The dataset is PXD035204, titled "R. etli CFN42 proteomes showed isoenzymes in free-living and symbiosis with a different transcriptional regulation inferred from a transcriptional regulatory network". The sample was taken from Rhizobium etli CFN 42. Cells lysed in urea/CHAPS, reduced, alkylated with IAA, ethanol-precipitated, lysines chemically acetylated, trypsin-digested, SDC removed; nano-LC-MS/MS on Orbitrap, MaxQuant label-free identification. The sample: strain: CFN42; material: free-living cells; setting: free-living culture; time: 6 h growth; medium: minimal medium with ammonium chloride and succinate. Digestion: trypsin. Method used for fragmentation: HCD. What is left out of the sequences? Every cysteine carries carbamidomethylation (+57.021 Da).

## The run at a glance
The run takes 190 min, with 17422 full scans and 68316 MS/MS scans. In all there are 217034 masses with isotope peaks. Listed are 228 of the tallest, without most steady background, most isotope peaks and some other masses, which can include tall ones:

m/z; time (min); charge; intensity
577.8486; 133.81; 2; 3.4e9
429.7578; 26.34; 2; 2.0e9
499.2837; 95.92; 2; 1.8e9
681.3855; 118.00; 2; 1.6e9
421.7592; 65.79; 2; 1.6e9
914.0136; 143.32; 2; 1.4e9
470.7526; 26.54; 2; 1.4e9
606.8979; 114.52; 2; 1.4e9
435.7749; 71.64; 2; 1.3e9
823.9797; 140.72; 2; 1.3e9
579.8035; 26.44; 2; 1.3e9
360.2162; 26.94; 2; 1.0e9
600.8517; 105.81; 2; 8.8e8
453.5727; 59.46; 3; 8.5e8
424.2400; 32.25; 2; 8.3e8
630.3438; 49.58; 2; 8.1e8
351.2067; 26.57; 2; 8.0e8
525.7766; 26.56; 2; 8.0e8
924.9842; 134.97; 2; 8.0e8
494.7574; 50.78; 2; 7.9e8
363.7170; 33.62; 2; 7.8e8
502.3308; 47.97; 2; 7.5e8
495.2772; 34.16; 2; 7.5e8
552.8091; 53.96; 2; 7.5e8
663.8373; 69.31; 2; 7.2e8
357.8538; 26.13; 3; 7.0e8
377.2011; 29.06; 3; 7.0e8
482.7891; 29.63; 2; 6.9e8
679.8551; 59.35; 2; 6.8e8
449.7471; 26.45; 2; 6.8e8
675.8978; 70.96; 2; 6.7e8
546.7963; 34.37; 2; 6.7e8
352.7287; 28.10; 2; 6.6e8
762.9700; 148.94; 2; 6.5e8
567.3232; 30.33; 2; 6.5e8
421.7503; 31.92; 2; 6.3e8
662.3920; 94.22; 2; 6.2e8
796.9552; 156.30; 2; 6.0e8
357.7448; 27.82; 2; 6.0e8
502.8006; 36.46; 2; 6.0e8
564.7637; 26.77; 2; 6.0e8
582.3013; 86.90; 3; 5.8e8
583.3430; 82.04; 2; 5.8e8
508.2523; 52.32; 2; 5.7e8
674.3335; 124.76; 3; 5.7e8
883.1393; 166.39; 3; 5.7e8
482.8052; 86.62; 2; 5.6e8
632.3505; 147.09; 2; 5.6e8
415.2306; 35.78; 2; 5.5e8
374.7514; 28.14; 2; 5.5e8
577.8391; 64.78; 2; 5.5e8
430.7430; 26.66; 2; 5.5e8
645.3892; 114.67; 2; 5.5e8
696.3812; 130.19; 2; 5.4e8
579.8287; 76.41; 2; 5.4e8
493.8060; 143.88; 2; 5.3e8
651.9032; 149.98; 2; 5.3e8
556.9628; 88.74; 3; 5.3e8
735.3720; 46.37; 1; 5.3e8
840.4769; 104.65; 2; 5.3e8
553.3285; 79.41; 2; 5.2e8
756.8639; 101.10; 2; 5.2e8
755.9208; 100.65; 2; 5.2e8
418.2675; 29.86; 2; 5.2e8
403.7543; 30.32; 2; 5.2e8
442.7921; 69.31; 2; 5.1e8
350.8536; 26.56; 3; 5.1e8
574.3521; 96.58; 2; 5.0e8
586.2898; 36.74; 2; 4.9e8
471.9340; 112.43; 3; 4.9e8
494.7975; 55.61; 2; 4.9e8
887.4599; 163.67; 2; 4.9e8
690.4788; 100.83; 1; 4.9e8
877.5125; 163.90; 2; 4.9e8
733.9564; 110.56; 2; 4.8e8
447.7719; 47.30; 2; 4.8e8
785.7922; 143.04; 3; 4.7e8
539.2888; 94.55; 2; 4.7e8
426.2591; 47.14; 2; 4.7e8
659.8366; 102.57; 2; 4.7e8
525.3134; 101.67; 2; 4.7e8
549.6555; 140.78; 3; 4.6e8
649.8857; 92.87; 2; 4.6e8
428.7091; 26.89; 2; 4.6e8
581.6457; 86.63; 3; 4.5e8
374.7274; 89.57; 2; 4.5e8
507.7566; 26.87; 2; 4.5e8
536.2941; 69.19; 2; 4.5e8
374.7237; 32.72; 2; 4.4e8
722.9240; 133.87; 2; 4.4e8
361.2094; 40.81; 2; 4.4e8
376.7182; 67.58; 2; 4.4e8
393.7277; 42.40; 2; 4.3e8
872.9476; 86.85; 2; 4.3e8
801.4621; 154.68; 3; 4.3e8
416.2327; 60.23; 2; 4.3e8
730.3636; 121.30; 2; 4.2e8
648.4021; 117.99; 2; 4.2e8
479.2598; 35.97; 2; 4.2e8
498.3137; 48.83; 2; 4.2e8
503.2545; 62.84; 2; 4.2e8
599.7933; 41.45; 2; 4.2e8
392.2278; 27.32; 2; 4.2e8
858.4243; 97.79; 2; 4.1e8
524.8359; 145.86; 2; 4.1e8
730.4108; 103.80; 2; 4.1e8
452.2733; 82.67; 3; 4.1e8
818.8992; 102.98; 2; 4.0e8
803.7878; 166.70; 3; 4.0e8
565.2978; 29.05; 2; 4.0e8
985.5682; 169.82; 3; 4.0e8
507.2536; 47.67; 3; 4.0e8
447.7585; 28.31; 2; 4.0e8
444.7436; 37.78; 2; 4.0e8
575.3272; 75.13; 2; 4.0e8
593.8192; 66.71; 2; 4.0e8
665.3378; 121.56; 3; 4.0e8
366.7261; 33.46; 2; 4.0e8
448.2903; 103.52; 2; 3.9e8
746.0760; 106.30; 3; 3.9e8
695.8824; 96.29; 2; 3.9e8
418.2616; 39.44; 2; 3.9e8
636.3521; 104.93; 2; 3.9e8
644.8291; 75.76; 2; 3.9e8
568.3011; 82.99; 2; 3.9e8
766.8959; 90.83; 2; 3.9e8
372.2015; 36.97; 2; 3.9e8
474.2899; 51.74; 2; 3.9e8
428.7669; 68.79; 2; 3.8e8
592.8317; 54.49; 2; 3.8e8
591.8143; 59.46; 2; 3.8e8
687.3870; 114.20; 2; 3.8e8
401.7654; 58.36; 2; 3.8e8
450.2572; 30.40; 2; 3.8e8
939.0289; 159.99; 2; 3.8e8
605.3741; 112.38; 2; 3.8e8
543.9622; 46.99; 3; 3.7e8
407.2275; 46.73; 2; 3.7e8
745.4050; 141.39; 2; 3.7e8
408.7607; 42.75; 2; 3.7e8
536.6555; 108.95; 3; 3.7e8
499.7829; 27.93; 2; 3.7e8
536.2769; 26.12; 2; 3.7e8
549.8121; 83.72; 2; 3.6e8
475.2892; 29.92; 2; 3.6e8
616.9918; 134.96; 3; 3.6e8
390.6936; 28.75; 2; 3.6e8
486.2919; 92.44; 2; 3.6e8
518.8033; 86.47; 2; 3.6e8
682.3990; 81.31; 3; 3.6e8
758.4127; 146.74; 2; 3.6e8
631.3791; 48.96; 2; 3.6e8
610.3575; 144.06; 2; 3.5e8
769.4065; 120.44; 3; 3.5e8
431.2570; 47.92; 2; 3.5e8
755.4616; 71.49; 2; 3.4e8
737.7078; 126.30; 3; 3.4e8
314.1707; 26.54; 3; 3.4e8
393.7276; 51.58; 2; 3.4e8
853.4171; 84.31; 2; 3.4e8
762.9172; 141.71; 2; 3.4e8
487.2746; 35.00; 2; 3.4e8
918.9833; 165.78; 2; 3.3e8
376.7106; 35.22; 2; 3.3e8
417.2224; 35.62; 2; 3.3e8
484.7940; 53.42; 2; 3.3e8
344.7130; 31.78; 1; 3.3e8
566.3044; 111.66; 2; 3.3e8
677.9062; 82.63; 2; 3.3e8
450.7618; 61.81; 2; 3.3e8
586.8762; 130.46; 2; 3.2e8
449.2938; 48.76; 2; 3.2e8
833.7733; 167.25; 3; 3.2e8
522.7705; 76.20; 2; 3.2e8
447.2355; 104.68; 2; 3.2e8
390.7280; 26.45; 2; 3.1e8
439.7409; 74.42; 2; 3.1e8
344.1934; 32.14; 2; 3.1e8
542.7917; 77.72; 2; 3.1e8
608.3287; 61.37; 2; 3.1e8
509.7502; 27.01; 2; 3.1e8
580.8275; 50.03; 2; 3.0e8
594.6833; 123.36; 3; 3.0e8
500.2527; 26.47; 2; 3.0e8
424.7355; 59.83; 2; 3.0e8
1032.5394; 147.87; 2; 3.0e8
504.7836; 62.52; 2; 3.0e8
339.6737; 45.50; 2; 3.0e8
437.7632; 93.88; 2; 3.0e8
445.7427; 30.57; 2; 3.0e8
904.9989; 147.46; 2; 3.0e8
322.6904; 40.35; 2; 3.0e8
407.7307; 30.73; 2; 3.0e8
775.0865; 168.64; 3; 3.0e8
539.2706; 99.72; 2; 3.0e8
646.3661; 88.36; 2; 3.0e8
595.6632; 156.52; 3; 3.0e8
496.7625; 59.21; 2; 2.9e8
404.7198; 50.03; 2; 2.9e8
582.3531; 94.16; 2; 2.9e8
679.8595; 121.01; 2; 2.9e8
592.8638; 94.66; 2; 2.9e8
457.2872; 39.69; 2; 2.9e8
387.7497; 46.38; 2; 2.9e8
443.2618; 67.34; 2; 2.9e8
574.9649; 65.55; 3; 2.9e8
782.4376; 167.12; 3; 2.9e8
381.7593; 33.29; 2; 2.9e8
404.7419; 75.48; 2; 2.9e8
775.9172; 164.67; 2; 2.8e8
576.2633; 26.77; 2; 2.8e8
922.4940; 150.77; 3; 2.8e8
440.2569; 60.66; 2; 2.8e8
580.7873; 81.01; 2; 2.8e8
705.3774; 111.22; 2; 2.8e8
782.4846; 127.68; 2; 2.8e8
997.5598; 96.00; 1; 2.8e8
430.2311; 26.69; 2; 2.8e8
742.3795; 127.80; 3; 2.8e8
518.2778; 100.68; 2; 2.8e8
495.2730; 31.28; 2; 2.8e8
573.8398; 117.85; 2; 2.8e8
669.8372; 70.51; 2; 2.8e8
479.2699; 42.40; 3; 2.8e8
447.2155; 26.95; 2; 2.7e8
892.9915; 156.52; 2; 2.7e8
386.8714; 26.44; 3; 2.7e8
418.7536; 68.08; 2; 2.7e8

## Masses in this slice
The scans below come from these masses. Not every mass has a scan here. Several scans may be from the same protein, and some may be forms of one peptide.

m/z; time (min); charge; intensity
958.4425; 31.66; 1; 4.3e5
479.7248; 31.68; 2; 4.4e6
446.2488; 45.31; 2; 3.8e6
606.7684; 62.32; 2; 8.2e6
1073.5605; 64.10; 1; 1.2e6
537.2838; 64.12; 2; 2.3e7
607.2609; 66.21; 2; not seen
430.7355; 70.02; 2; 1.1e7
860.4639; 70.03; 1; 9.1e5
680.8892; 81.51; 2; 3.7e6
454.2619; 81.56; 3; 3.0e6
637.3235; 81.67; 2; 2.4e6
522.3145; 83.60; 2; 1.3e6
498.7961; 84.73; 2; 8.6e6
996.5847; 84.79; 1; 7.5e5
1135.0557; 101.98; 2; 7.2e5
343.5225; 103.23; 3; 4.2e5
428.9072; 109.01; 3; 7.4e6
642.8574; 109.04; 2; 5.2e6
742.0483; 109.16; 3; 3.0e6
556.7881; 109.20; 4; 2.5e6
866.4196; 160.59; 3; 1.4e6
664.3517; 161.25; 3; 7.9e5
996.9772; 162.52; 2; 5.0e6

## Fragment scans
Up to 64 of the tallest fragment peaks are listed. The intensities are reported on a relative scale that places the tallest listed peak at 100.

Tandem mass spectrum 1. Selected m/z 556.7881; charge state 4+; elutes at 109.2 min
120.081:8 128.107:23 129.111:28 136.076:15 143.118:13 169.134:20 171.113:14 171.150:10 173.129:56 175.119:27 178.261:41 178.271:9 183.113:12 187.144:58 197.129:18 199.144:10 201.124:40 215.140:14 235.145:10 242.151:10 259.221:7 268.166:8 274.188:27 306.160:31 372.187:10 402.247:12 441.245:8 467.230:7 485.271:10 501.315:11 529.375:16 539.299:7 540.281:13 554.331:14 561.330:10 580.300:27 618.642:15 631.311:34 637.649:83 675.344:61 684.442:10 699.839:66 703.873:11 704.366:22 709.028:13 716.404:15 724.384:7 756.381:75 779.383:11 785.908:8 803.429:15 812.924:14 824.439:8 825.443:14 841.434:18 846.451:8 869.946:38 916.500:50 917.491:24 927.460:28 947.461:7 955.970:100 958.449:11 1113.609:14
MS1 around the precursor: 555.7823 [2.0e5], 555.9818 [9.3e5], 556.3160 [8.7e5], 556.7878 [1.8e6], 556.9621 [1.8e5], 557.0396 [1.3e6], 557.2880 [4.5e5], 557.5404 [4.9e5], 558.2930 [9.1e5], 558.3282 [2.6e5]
Assignments: imm(F) (120.081) | a2 (173.129) | y1 (175.119) | b2-H2O (183.113) | int. TL-CO (187.144) | int. TL-H2O (197.129) | b2 (201.124) | int. TL (215.140) | y2 (306.160) | y10+++ (372.187) | y16+++ (580.300) | y17+++ (618.642) | y11++ (631.311) | y18+++ (637.649) | y19+++ (675.344) | y12++ (699.839) | y20+++ (709.028) | y13++ (756.381) | y14++ (812.924) | y15++ (841.434) | y16++ (869.946) | y17++ (927.460) | y18-NH3++ (947.461) | y18++ (955.970) | y9 (958.449)
Best match: VTLGDGGIIHFRPSGNAPEMR (0.99)
Probably co-isolated: VAAAAGIPVAESQVINR (3+), giving b2 (171.113) | b3 (242.151) | y3 (402.247) | b6 (441.245) | y4 (501.315) | b7 (554.331) | y6 (716.404)

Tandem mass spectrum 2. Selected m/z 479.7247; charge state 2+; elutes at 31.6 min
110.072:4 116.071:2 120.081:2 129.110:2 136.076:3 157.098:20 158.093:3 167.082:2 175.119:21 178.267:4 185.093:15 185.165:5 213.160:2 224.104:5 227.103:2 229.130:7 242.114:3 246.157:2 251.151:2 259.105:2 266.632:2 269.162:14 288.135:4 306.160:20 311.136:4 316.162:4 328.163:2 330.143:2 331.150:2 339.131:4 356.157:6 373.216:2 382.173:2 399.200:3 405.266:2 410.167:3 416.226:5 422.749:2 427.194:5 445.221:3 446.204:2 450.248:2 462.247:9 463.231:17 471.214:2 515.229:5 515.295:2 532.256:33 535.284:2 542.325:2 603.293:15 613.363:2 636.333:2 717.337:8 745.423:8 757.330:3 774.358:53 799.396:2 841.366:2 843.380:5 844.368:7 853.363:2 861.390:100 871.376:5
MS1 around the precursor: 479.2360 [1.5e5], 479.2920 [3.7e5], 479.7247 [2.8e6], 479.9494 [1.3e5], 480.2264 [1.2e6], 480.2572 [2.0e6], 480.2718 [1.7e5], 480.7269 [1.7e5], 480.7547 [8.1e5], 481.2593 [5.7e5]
Assignments: a2 (157.098) | y1-NH3 (158.093) | b2-H2O (167.082) | y1 (175.119) | b2 (185.093) | b3-H2O (224.104) | int. PE (227.103) | b3 (242.114) | int. SGN (259.105) | y4++ (266.632) | y2 (306.160) | a4 (328.163) | int. SGNA (330.143) | b4-NH3 (339.131) | b4 (356.157) | a5 (399.200) | b5-NH3 (410.167) | b5 (427.194) | prec-NH3++ (471.214) | y4-NH3 (515.229) | y4 (532.256) | y5 (603.293) | y6 (717.337) | y7-NH3 (757.330) | y7 (774.358) | y8-H2O (843.380) | y8-NH3 (844.368) | y8 (861.390)
Best match: PSGNAPEMR (0.99)

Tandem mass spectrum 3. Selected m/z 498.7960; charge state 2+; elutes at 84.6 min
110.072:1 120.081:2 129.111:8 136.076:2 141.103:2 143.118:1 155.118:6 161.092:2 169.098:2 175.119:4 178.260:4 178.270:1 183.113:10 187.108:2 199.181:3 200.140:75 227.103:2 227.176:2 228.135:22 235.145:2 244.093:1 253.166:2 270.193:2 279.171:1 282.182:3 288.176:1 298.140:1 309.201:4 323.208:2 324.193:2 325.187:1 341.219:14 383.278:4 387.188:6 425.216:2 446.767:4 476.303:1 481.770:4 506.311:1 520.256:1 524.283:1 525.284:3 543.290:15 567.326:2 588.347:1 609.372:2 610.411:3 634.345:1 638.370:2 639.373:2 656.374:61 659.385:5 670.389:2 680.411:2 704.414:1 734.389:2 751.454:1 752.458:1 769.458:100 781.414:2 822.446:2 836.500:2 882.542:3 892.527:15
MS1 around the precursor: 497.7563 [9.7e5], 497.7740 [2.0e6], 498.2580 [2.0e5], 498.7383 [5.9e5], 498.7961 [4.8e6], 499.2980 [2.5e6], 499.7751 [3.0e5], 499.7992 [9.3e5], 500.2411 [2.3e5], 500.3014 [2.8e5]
Assignments: int. AP-CO (141.103) | int. AP (169.098) | y1 (175.119) | int. LL-CO (199.181) | a2 (200.140) | int. LL (227.176) | b2 (228.135) | int. LAP (282.182) | b3-H2O (323.208) | b3-NH3 (324.193) | b3 (341.219) | y5-H2O (567.326) | y6 (656.374) | y7-H2O (751.454) | y7 (769.458) | y8 (882.542)
Best match: NLLAPLAER (0.90)

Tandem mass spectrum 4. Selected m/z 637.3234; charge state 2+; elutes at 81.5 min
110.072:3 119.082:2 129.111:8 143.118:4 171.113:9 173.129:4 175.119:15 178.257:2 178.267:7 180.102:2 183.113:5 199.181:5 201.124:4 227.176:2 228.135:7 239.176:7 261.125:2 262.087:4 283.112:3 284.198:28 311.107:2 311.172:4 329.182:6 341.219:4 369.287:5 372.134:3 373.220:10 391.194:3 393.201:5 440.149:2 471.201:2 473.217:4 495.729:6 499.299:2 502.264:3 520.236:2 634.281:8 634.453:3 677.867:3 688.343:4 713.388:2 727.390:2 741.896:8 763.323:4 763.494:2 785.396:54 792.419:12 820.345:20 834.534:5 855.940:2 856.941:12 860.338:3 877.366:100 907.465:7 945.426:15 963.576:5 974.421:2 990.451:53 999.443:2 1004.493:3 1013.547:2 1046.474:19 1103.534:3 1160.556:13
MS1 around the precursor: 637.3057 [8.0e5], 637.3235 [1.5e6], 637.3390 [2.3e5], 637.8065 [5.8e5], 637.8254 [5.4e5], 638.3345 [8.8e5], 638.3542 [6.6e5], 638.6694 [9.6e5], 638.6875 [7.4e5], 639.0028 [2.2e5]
Assignments: a2 (143.118) | b2 (171.113) | y1 (175.119) | int. IL-CO (199.181) | int. IL (227.176) | int. LGG (228.135) | b3 (284.198) | int. GILG (341.219) | y3 (391.194) | y9++ (495.729) | y4 (520.236) | y5 (634.281) | y6 (763.323) | y7 (820.345) | y8-NH3 (860.338) | y8 (877.366) | y9 (990.451) | y10 (1103.534) | y11 (1160.556)
Best match: IGILGGENETDR (0.99)

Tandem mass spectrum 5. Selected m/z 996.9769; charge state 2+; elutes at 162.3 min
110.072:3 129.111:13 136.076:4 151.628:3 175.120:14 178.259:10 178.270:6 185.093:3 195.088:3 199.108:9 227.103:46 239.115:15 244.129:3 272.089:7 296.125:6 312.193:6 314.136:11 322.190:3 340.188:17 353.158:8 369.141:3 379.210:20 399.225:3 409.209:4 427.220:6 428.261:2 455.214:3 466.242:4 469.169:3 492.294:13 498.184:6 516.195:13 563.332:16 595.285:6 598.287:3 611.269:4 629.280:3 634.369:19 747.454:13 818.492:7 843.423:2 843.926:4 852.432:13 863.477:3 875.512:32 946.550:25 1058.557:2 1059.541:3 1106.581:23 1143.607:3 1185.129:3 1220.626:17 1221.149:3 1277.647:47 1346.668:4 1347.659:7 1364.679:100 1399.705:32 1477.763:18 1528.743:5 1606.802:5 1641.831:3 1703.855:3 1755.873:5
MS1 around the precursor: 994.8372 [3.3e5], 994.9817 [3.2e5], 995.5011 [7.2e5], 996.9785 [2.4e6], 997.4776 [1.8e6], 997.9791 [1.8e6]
Assignments: y1 (175.120) | int. SP (185.093) | int. PE-CO (199.108) | int. PE (227.103) | b3-H2O (272.089) | int. SPE-H2O (296.125) | int. SPE (314.136) | y2 (322.190) | int. PEI (340.188) | b4-H2O (369.141) | y3 (379.210) | int. SPEI (427.220) | y4 (492.294) | b5-H2O (498.184) | b5 (516.195) | y5 (563.332) | int. PEISGN (598.287) | b6-H2O (611.269) | b6 (629.280) | y6 (634.369) | y7 (747.454) | y8 (818.492) | y17-H2O++ (843.423) | y17-NH3++ (843.926) | y17++ (852.432) | y9 (875.512) | y10 (946.550) | y11 (1106.581) | y12 (1220.626) | y13 (1277.647) | y14-H2O (1346.668) | y14-NH3 (1347.659) | y14 (1364.679) | y15 (1477.763) | y16 (1606.802) | y17 (1703.855)
Best match: DSSPEISGNCAGALAALGFR (0.99)
Probably co-isolated: THNLEPYFESFINNLR (2+), giving b2 (239.115) | b3 (353.158) | b4 (466.242) | b5 (595.285) | y7 (863.477) | y11 (1399.705) | y12 (1528.743) | y13 (1641.831) | y14 (1755.873)

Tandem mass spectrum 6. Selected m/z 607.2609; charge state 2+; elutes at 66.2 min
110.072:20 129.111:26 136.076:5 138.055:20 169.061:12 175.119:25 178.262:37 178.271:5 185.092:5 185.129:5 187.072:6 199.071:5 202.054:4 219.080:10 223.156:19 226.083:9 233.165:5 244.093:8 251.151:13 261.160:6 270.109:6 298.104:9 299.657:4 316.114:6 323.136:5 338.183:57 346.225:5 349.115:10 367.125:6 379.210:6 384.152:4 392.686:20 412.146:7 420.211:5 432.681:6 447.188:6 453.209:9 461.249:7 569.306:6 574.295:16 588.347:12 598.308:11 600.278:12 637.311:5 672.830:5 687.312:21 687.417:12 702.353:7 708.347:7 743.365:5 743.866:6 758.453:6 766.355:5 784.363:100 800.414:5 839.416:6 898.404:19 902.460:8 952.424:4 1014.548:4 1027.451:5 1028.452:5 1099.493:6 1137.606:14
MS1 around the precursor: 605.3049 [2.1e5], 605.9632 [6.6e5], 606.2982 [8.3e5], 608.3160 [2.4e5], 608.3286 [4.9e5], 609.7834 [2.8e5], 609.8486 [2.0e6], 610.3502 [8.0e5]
Assignments: imm(Y) (136.076) | b2-H2O (169.061) | y1 (175.119) | int. PS (185.092) | b2 (187.072) | int. EN-H2O (226.083) | int. EN (244.093) | b3-H2O (298.104) | b3 (316.114) | y2 (338.183) | y6++ (392.686) | b4-H2O (412.146) | int. PSFD (447.188) | y3 (453.209) | y4 (600.278) | y5 (687.312) | y6-H2O (766.355) | y6 (784.363) | y7 (898.404) | y8 (1027.451) | y8 13C (1028.452)
Best match: Q[Deamidated]GENPSFDYR (0.99)

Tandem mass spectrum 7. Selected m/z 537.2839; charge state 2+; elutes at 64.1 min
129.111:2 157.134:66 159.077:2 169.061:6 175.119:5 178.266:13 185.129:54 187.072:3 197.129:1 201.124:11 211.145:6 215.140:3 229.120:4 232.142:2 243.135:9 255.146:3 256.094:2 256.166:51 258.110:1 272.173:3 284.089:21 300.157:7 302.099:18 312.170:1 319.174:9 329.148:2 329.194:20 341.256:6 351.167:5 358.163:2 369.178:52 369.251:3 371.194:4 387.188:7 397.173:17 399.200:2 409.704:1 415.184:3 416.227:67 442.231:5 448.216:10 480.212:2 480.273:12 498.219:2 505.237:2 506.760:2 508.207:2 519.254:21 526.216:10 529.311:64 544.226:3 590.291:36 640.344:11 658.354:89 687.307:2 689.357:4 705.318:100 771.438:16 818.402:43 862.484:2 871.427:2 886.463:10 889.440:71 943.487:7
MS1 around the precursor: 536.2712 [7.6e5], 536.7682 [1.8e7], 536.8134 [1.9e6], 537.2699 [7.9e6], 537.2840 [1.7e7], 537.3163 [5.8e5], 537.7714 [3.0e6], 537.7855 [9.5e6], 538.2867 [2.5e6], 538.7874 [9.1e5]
Assignments: a2 (157.134) | y1 (175.119) | b2 (185.129) | int. ID-CO (201.124) | int. ID (229.120) | y2 (232.142) | b3 (256.166) | int. DAA (258.110) | int. AID (300.157) | y3 (319.174) | a4 (341.256) | b4 (369.251) | int. AIDA (371.194) | y8++ (409.704) | y4 (448.216) | y5 (519.254) | y6 (590.291) | y7-H2O (687.307) | y7 (705.318) | y8 (818.402) | y9-H2O (871.427) | y9 (889.440)
Best match: ALAIDAAESGR (0.99)
Probably co-isolated: EGDIEISGPR (2+), giving b2 (187.072) | y2 (272.173) | b3 (302.099) | y3 (329.194) | b4 (415.184) | y4 (416.227) | y5 (529.311) | b5 (544.226) | y6 (658.354) | y7 (771.438) | y8 (886.463) | y9 (943.487)

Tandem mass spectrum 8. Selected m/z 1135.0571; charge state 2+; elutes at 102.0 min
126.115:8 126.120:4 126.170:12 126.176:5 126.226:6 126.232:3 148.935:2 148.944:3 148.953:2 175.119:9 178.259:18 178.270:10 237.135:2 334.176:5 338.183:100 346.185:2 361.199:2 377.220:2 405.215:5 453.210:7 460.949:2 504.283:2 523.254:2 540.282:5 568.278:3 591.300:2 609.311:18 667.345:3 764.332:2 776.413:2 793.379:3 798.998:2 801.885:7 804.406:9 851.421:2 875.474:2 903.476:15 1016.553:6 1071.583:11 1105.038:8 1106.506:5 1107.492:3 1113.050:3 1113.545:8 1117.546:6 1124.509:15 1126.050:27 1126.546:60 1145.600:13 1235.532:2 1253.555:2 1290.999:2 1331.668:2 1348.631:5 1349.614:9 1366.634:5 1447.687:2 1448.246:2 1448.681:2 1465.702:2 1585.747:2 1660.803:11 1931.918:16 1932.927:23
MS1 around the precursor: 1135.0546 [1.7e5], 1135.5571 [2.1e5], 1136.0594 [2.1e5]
Assignments: y1 (175.119) | int. VH (237.135) | b3 (334.176) | y2 (338.183) | a4 (377.220) | b4 (405.215) | y3 (453.210) | a5 (540.282) | b5 (568.278) | y4-H2O (591.300) | y4 (609.311) | b6 (667.345) | y6-NH3 (764.332) | a7 (776.413) | y14-NH3++ (793.379) | y14++ (801.885) | b7 (804.406) | y15++ (851.421) | a8 (875.474) | b8 (903.476) | b9 (1016.553) | y10-H2O (1106.506) | y10-NH3 (1107.492) | y10 (1124.509) | prec-H2O++ (1126.050) | prec-NH3++ (1126.546) | b10 (1145.600) | y11-H2O (1235.532) | y11 (1253.555) | y12-H2O (1348.631) | y12-NH3 (1349.614) | y12 (1366.634) | y13-H2O (1447.687) | y13-NH3 (1448.681) | y13 (1465.702) | y14-NH3 (1585.747) | b16 (1660.803) | b18 (1931.918) | b18 13C (1932.927)
Best match: YGLAYVHVIEGQTGGDRDYR (0.99)

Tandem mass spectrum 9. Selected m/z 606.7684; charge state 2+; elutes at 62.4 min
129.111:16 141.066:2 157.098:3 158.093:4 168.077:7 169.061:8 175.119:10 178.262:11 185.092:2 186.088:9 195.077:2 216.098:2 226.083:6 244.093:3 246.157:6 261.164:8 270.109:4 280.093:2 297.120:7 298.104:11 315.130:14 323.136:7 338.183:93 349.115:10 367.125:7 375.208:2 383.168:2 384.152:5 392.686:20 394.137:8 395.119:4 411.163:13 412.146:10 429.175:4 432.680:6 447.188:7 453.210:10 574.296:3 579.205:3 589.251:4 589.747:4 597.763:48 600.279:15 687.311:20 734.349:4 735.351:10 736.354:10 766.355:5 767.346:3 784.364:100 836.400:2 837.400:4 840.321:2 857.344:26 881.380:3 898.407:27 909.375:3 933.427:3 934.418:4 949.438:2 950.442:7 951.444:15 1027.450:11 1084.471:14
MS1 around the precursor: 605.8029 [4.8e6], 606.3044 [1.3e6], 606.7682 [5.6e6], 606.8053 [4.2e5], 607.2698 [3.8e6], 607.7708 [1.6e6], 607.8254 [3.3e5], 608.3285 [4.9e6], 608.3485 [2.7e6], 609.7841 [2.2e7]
Compared with scan 6, this peptide measures about 0.98 Da lighter. The peaks in common include scan 6's y2, y3, y4, y5, y6, y6++, y7 and y8. Moved by the same mass: that scan's b2 to 186.088, b3 to 315.130.
Assignments: int. PS-CO (157.098) | a2 (158.093) | b2-H2O (168.077) | b2-NH3 (169.061) | y1 (175.119) | int. PS (185.092) | b2 (186.088) | int. EN-CO (216.098) | int. EN-H2O (226.083) | int. EN (244.093) | b3-H2O (297.120) | b3-NH3 (298.104) | b3 (315.130) | y2 (338.183) | y6++ (392.686) | b4-H2O (411.163) | b4-NH3 (412.146) | b4 (429.175) | int. PSFD (447.188) | y3 (453.210) | prec-H2O++ (597.763) | y4 (600.279) | y5 (687.311) | y6-H2O (766.355) | y6 (784.364) | b8-H2O (857.344) | y7-NH3 (881.380) | y7 (898.407) | y8 (1027.450) | y9 (1084.471)
Best match: QGENPSFDYR (0.99)

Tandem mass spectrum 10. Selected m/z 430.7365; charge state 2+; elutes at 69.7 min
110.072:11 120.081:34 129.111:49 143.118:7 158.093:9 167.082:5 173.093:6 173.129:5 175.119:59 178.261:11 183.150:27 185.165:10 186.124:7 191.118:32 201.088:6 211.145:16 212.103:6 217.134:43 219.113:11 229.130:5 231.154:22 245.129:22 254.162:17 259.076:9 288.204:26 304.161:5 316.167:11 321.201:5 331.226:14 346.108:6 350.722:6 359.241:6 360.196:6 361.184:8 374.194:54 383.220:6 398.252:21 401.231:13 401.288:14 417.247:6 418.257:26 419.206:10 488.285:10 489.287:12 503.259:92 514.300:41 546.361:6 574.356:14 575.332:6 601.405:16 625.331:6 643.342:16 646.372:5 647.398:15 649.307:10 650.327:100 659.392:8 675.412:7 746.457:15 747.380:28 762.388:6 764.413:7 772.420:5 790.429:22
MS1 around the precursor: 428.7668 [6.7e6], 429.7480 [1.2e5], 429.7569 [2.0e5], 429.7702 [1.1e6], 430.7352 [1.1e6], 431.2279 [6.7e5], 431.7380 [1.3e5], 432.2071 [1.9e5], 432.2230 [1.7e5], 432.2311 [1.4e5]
Assignments: imm(F) (120.081) | y1-NH3 (158.093) | y1 (175.119) | a2 (183.150) | b2 (211.145) | int. PFA (316.167) | y3 (361.184) | y7++ (374.194) | y5 (503.259) | y6 (650.327) | y7 (747.380)
Best match: LPFAAADR (0.95)

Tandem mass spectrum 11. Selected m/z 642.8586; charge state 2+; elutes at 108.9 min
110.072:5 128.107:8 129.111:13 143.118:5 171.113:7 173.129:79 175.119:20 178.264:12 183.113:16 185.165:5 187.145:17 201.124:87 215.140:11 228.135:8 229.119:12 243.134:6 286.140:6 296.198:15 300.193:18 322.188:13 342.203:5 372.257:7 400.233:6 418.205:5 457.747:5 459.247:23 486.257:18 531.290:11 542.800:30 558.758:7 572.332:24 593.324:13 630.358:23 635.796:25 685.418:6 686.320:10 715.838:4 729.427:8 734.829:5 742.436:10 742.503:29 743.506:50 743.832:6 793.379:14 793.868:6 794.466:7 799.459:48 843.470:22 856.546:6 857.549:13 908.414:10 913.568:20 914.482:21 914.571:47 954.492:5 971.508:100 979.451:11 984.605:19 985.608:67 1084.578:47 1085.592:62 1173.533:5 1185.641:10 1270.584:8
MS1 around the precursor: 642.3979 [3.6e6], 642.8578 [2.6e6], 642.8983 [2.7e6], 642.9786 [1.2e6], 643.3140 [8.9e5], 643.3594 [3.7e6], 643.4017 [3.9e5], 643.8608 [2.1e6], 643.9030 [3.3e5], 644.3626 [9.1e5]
Compared with scan 1, this peptide measures about 939.42 Da lighter. Shared peaks include that scan's b2 and y1. Moved by the same mass, divided by the ion's charge: that scan's y16++ to 400.233 (y7++ here), y17++ to 457.747 (y8++ here).
Assignments: imm(H) (110.072) | int. LG-CO (143.118) | int. LG (171.113) | a2 (173.129) | y1 (175.119) | b2-H2O (183.113) | int. TL-CO (187.145) | b2 (201.124) | int. TL (215.140) | int. GGI (228.135) | int. LGD (286.140) | b3-H2O (296.198) | y2 (322.188) | y7++ (400.233) | y8++ (457.747) | y3 (459.247) | b5 (486.257) | y10++ (542.800) | y4 (572.332) | y11++ (593.324) | y5 (685.418) | y6 (742.436) | y7 (799.459) | y8 (914.482) | y9 (971.508) | y11 (1185.641)
Best match: VTLGDGGIIHFR (0.99)

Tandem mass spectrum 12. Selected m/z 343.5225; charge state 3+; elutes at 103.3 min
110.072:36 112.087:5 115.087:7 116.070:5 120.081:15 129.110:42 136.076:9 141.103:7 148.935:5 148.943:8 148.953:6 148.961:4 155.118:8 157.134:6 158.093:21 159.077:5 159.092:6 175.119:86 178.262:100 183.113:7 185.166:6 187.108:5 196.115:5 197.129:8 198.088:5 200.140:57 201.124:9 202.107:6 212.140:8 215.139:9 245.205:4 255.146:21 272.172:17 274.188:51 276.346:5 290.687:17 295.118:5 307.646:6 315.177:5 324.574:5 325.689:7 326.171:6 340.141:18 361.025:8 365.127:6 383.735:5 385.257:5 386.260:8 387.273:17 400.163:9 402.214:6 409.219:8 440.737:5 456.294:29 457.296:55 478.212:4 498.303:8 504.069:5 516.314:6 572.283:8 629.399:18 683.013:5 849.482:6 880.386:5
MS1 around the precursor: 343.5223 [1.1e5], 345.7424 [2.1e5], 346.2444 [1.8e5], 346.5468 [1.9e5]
Assignments: imm(H) (110.072) | imm(R-NH3) (112.087) | imm(F) (120.081) | y1-NH3 (158.093) | y1 (175.119) | y2 (274.188) | y6++ (383.735) | y3 (387.273) | b3 (400.163) | y4-H2O (498.303) | y4 (516.314) | y5 (629.399)
Best match: DFHLEIVR (0.95)

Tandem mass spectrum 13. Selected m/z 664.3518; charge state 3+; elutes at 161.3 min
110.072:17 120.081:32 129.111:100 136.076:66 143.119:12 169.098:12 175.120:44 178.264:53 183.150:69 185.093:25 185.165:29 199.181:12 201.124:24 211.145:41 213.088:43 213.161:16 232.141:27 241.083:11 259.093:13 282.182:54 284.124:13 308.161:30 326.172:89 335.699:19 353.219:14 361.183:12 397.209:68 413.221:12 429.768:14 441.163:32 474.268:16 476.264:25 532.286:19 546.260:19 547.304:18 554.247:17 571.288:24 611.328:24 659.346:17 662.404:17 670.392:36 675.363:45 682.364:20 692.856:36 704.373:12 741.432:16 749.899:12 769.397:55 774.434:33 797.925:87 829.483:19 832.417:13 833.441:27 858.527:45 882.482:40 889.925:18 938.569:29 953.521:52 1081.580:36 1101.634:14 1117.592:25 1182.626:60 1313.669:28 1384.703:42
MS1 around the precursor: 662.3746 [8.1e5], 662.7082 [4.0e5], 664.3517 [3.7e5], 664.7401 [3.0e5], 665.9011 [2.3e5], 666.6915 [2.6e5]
Assignments: imm(H) (110.072) | int. AP (169.098) | y1 (175.120) | int. PI-CO (183.150) | a2 (185.093) | int. LS (201.124) | int. PI (211.145) | b2 (213.088) | y2 (232.141) | int. PIA (282.182) | b3-H2O (308.161) | b3 (326.172) | int. APIA (353.219) | y3 (361.183) | b4 (397.209) | int. PIAM (413.221) | y4 (474.268) | y10-H2O++ (532.286) | y5 (611.328) | y6 (682.364) | y13++ (692.856) | y7 (769.397) | y15++ (797.925) | y16++ (833.441) | y8 (882.482) | y9 (953.521) | y10 (1081.580) | y11 (1182.626) | y12 (1313.669) | y13 (1384.703)
Best match: DPIAPIAMTQALSAHLEGR (0.99)

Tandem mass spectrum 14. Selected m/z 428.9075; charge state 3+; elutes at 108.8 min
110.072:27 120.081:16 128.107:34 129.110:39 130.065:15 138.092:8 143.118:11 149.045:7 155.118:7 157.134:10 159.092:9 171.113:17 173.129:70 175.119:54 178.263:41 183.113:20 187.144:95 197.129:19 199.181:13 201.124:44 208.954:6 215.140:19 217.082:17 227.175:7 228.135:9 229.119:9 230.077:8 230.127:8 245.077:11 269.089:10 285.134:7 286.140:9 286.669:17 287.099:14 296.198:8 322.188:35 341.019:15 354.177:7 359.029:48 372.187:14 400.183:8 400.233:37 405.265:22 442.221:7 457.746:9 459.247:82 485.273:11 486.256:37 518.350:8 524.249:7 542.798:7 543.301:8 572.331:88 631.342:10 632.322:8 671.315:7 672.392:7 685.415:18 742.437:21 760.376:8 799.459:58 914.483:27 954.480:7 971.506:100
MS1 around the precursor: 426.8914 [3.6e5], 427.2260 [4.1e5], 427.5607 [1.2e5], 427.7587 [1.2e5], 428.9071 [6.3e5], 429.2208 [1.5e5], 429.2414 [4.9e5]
Same neutral mass as scan 11, in a different charge state and at about the same time. Recurring here: scan 11's y5, y6, y7, y7++, y8, y8++, y9 and y10++.
Assignments: imm(H) (110.072) | imm(F) (120.081) | int. LG-CO (143.118) | int. LG (171.113) | a2 (173.129) | y1 (175.119) | b2-H2O (183.113) | int. TL-CO (187.144) | int. TL-H2O (197.129) | int. II-CO (199.181) | b2 (201.124) | int. TL (215.140) | int. II (227.175) | int. GGI (228.135) | int. GDG (230.077) | y3++ (230.127) | int. HF (285.134) | int. LGD (286.140) | y4++ (286.669) | int. GDGG (287.099) | b3-H2O (296.198) | y2 (322.188) | y7++ (400.233) | y3-NH3 (442.221) | y8++ (457.746) | y3 (459.247) | b5 (486.256) | y10++ (542.798) | y10++ 13C (543.301) | y4 (572.331) | y5 (685.415) | y6 (742.437) | y7 (799.459) | y8 (914.483) | y9-NH3 (954.480) | y9 (971.506)
Best match: VTLGDGGIIHFR (0.99)

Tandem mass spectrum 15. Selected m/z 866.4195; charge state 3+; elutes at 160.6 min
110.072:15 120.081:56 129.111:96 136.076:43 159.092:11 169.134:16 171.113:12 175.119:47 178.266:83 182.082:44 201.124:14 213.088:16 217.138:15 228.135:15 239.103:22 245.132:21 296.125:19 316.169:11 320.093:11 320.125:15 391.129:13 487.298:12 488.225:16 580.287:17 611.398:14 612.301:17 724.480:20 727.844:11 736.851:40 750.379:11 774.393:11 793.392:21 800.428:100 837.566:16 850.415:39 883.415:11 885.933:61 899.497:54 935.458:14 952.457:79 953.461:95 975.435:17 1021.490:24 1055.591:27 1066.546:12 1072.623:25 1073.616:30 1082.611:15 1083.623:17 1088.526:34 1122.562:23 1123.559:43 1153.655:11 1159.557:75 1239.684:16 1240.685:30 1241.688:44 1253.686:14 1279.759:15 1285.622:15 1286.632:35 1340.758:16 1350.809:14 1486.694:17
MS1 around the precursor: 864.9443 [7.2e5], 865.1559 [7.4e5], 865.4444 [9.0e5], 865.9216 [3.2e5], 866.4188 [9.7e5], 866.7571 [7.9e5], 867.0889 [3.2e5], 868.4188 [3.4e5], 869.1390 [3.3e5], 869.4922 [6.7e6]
Assignments: imm(H) (110.072) | imm(F) (120.081) | imm(Y) (136.076) | imm(W) (159.092) | y1 (182.082) | b2 (201.124) | int. AVG (228.135) | y2 (239.103) | y3 (296.125) | int. GDF (320.125) | b9++ (488.225) | b11++ (580.287) | int. PSEINA (612.301) | b14-H2O++ (727.844) | b14++ (736.851) | b15++ (793.392) | b16++ (850.415) | b17++ (885.933) | b20++ (1021.490) | b10 (1088.526) | b11 (1159.557)
Best match: TVWHAGGHEIAPSEINAVGDFLGGY (0.99)
Probably co-isolated: LMAEYGLPVSFEMSR (2+), giving y1 (175.119) | b2 (245.132) | b3 (316.169) | y8 (952.457) | y10 (1122.562) | y11 (1285.622)

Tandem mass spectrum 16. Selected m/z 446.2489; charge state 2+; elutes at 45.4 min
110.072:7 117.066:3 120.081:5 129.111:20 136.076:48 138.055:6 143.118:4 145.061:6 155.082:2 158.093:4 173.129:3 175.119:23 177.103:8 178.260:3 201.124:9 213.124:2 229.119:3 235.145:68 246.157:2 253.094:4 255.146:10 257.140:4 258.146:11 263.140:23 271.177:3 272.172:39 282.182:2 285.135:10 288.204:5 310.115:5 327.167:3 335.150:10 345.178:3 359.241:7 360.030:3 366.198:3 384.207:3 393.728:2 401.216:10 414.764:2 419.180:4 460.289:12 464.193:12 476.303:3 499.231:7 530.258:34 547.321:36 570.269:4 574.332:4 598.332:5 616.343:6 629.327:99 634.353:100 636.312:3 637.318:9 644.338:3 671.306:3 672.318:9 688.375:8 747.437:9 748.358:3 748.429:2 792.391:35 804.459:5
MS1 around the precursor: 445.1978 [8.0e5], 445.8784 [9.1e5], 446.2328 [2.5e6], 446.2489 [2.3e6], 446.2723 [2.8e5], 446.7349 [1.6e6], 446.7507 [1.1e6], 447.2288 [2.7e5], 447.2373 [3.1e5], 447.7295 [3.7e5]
Assignments: a2 (117.066) | b2 (145.061) | y1-NH3 (158.093) | y1 (175.119) | b3 (258.146) | y2-NH3 (271.177) | y2 (288.204) | b4-H2O (327.167) | b4 (345.178) | y3 (359.241) | y8-H2O++ (393.728) | y4 (460.289) | y5 (547.321) | y6-H2O (616.343) | y6 (634.353) | y7 (747.437) | y8 (804.459)
Best match: SGLSSTAIR (0.99)
Probably co-isolated: VYVEEPR (2+), giving b2 (263.140) | y2 (272.172) | y3 (401.216) | y4 (530.258) | y5 (629.327) | y6 (792.391)

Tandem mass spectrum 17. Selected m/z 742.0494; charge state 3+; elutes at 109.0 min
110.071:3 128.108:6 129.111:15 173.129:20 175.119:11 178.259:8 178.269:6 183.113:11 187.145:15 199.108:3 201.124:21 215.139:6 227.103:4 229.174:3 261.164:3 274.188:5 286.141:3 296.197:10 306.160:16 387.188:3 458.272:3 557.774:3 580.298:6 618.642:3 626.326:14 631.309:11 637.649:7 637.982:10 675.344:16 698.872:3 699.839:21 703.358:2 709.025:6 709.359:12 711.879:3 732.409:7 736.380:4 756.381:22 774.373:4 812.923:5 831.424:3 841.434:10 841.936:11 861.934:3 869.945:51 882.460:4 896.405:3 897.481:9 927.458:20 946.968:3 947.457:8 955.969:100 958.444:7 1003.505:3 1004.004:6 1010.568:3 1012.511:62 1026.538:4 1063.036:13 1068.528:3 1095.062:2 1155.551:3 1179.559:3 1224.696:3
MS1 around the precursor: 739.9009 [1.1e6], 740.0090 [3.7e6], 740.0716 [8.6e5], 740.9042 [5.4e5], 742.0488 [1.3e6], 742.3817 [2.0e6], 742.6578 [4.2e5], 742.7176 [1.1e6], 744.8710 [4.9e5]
The same neutral mass as scan 1, in a different charge state and at about the same time. Shared peaks include scan 1's y14++, y15++, y16++, y17++, y18++, y18+++, y19+++ and y20+++.
Assignments: imm(H) (110.071) | a2 (173.129) | y1 (175.119) | b2-H2O (183.113) | int. TL-CO (187.145) | int. PE-CO (199.108) | b2 (201.124) | int. TL (215.139) | int. PE (227.103) | int. LGD (286.141) | b3-H2O (296.197) | y2 (306.160) | int. TLGD (387.188) | y10++ (557.774) | y11++ (631.309) | y18+++ (637.649) | y18+++ 13C (637.982) | y19+++ (675.344) | y12++ (699.839) | y20+++ (709.025) | y20+++ 13C (709.359) | prec-NH3+++ (736.380) | y13++ (756.381) | y14++ (812.923) | y15++ (841.434) | y15++ 13C (841.936) | y16++ (869.945) | y17++ (927.458) | y18-H2O++ (946.968) | y18-NH3++ (947.457) | y18++ (955.969) | y9 (958.444) | y19-H2O++ (1003.505) | y19-NH3++ (1004.004) | y19++ (1012.511) | y20++ (1063.036)
Best match: VTLGDGGIIHFRPSGNAPEMR (0.99)

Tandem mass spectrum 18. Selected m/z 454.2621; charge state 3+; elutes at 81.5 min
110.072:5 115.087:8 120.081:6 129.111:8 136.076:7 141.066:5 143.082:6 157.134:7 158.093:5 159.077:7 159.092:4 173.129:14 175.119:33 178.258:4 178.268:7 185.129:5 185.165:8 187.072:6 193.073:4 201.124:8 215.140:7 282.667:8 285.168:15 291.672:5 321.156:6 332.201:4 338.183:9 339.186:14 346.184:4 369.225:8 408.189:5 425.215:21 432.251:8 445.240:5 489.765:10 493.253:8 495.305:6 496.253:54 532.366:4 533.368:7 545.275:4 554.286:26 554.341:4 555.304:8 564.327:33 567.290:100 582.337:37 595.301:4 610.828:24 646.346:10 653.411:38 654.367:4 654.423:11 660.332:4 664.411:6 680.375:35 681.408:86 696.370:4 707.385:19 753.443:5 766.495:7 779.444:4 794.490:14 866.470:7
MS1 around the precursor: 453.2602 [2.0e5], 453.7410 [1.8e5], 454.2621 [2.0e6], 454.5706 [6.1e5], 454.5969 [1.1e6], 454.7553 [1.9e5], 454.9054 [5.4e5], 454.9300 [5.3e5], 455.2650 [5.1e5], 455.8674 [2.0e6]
Assignments: int. AA-CO (115.087) | imm(Y) (136.076) | int. AS-H2O (141.066) | int. AA (143.082) | int. IA-CO (157.134) | y1-NH3 (158.093) | int. AS (159.077) | int. LS-CO (173.129) | y1 (175.119) | int. IA (185.129) | int. LS (201.124) | b5-H2O++ (282.667) | b2 (285.168) | b5++ (291.672) | y2-NH3 (321.156) | b6-H2O++ (332.201) | y2 (338.183) | y3-NH3 (408.189) | y3 (425.215) | b4 (495.305) | y4 (496.253) | a5 (554.341) | b5-H2O (564.327) | y5 (567.290) | b5 (582.337) | a6 (653.411) | y6 (680.375) | b6 (681.408) | a7 (766.495) | y7 (779.444) | b7 (794.490) | y8 (866.470)
Best match: RQPLSVIAASYR (0.99)

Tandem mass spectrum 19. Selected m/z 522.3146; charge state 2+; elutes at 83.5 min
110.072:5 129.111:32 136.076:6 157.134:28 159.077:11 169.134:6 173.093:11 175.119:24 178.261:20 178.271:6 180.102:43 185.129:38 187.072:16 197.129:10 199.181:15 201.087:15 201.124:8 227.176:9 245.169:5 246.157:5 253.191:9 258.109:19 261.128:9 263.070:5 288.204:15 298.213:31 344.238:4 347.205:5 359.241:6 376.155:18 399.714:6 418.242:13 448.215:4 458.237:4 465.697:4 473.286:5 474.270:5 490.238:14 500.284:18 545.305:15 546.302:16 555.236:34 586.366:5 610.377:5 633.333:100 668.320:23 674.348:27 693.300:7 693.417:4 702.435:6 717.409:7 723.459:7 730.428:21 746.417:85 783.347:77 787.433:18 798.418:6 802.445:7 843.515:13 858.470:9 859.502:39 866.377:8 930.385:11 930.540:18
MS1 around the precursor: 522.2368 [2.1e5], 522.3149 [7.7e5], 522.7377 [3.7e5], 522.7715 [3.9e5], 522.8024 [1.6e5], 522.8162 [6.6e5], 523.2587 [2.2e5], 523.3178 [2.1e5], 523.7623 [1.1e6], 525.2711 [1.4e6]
Assignments: a2 (157.134) | y1 (175.119) | b2 (185.129) | b3 (298.213) | y3 (347.205) | y4 (418.242) | y5 (546.302) | y6 (633.333) | y7 (746.417) | y8 (859.502) | y9 (930.540)
Best match: LAILSQAATR (0.99)

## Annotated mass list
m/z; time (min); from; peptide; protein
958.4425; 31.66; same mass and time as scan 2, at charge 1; PSGNAPEMR; noeK
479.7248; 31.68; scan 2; PSGNAPEMR; noeK
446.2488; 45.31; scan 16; SGLSSTAIR; nadD
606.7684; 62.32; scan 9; QGENPSFDYR; nerA
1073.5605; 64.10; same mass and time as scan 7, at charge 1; ALAIDAAESGR; nerA
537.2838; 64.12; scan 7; ALAIDAAESGR; nerA
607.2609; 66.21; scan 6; Q[Deamidated]GENPSFDYR; nerA
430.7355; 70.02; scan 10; LPFAAADR; noeK
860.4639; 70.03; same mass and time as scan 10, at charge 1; LPFAAADR; noeK
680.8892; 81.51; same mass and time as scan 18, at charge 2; RQPLSVIAASYR; noeK
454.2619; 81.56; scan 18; RQPLSVIAASYR; noeK
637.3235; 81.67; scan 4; IGILGGENETDR; Probable phosphonate ABC transporter, substrate-binding protein (Q2KDV2)
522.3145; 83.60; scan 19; LAILSQAATR; noeK
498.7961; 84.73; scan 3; NLLAPLAER; nadD
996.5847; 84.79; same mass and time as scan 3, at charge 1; NLLAPLAER; nadD
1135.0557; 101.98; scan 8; YGLAYVHVIEGQTGGDRDYR; nerA
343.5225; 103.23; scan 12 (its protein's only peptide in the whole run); DFHLEIVR; Probable transcriptional regulator protein, GntR family (Q2JYR6) (rests on one peptide)
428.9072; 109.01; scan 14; VTLGDGGIIHFR; noeK
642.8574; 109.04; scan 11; VTLGDGGIIHFR; noeK
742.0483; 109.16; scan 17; VTLGDGGIIHFRPSGNAPEMR; noeK
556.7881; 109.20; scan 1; VTLGDGGIIHFRPSGNAPEMR; noeK
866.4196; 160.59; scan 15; TVWHAGGHEIAPSEINAVGDFLGGY; Probable esterase/lipase/thioesterase protein (Q2K582)
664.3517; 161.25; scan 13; DPIAPIAMTQALSAHLEGR; Probable esterase/lipase/thioesterase protein (Q2K582)
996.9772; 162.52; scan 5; DSSPEISGNCAGALAALGFR; noeK

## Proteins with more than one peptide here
- Scans 1, 2, 5, 10, 11, 14, 17, 18 and 19: 7 peptides of Phosphomannomutase protein (noeK, Q2K579). These scans cover residues 51-70, 352-381 and 425-445 of its 474 residues.
- Scans 3 and 16: 2 peptides of Probable nicotinate-nucleotide adenylyltransferase (nadD, Q2K2X3). These scans cover residues 47-55 and 175-183 of its 192 residues.
- Scans 6, 7, 8 and 9: 3 peptides of Glycerol trinitrate reductase protein (nerA, Q2K5Z0). These scans cover residues 288-317 and 341-351 of its 403 residues.
- Scans 13 and 15: 2 peptides of Probable esterase/lipase/thioesterase protein (RHE_CH03240, Q2K582). These scans cover residues 153-171 and 177-201 of its 201 residues.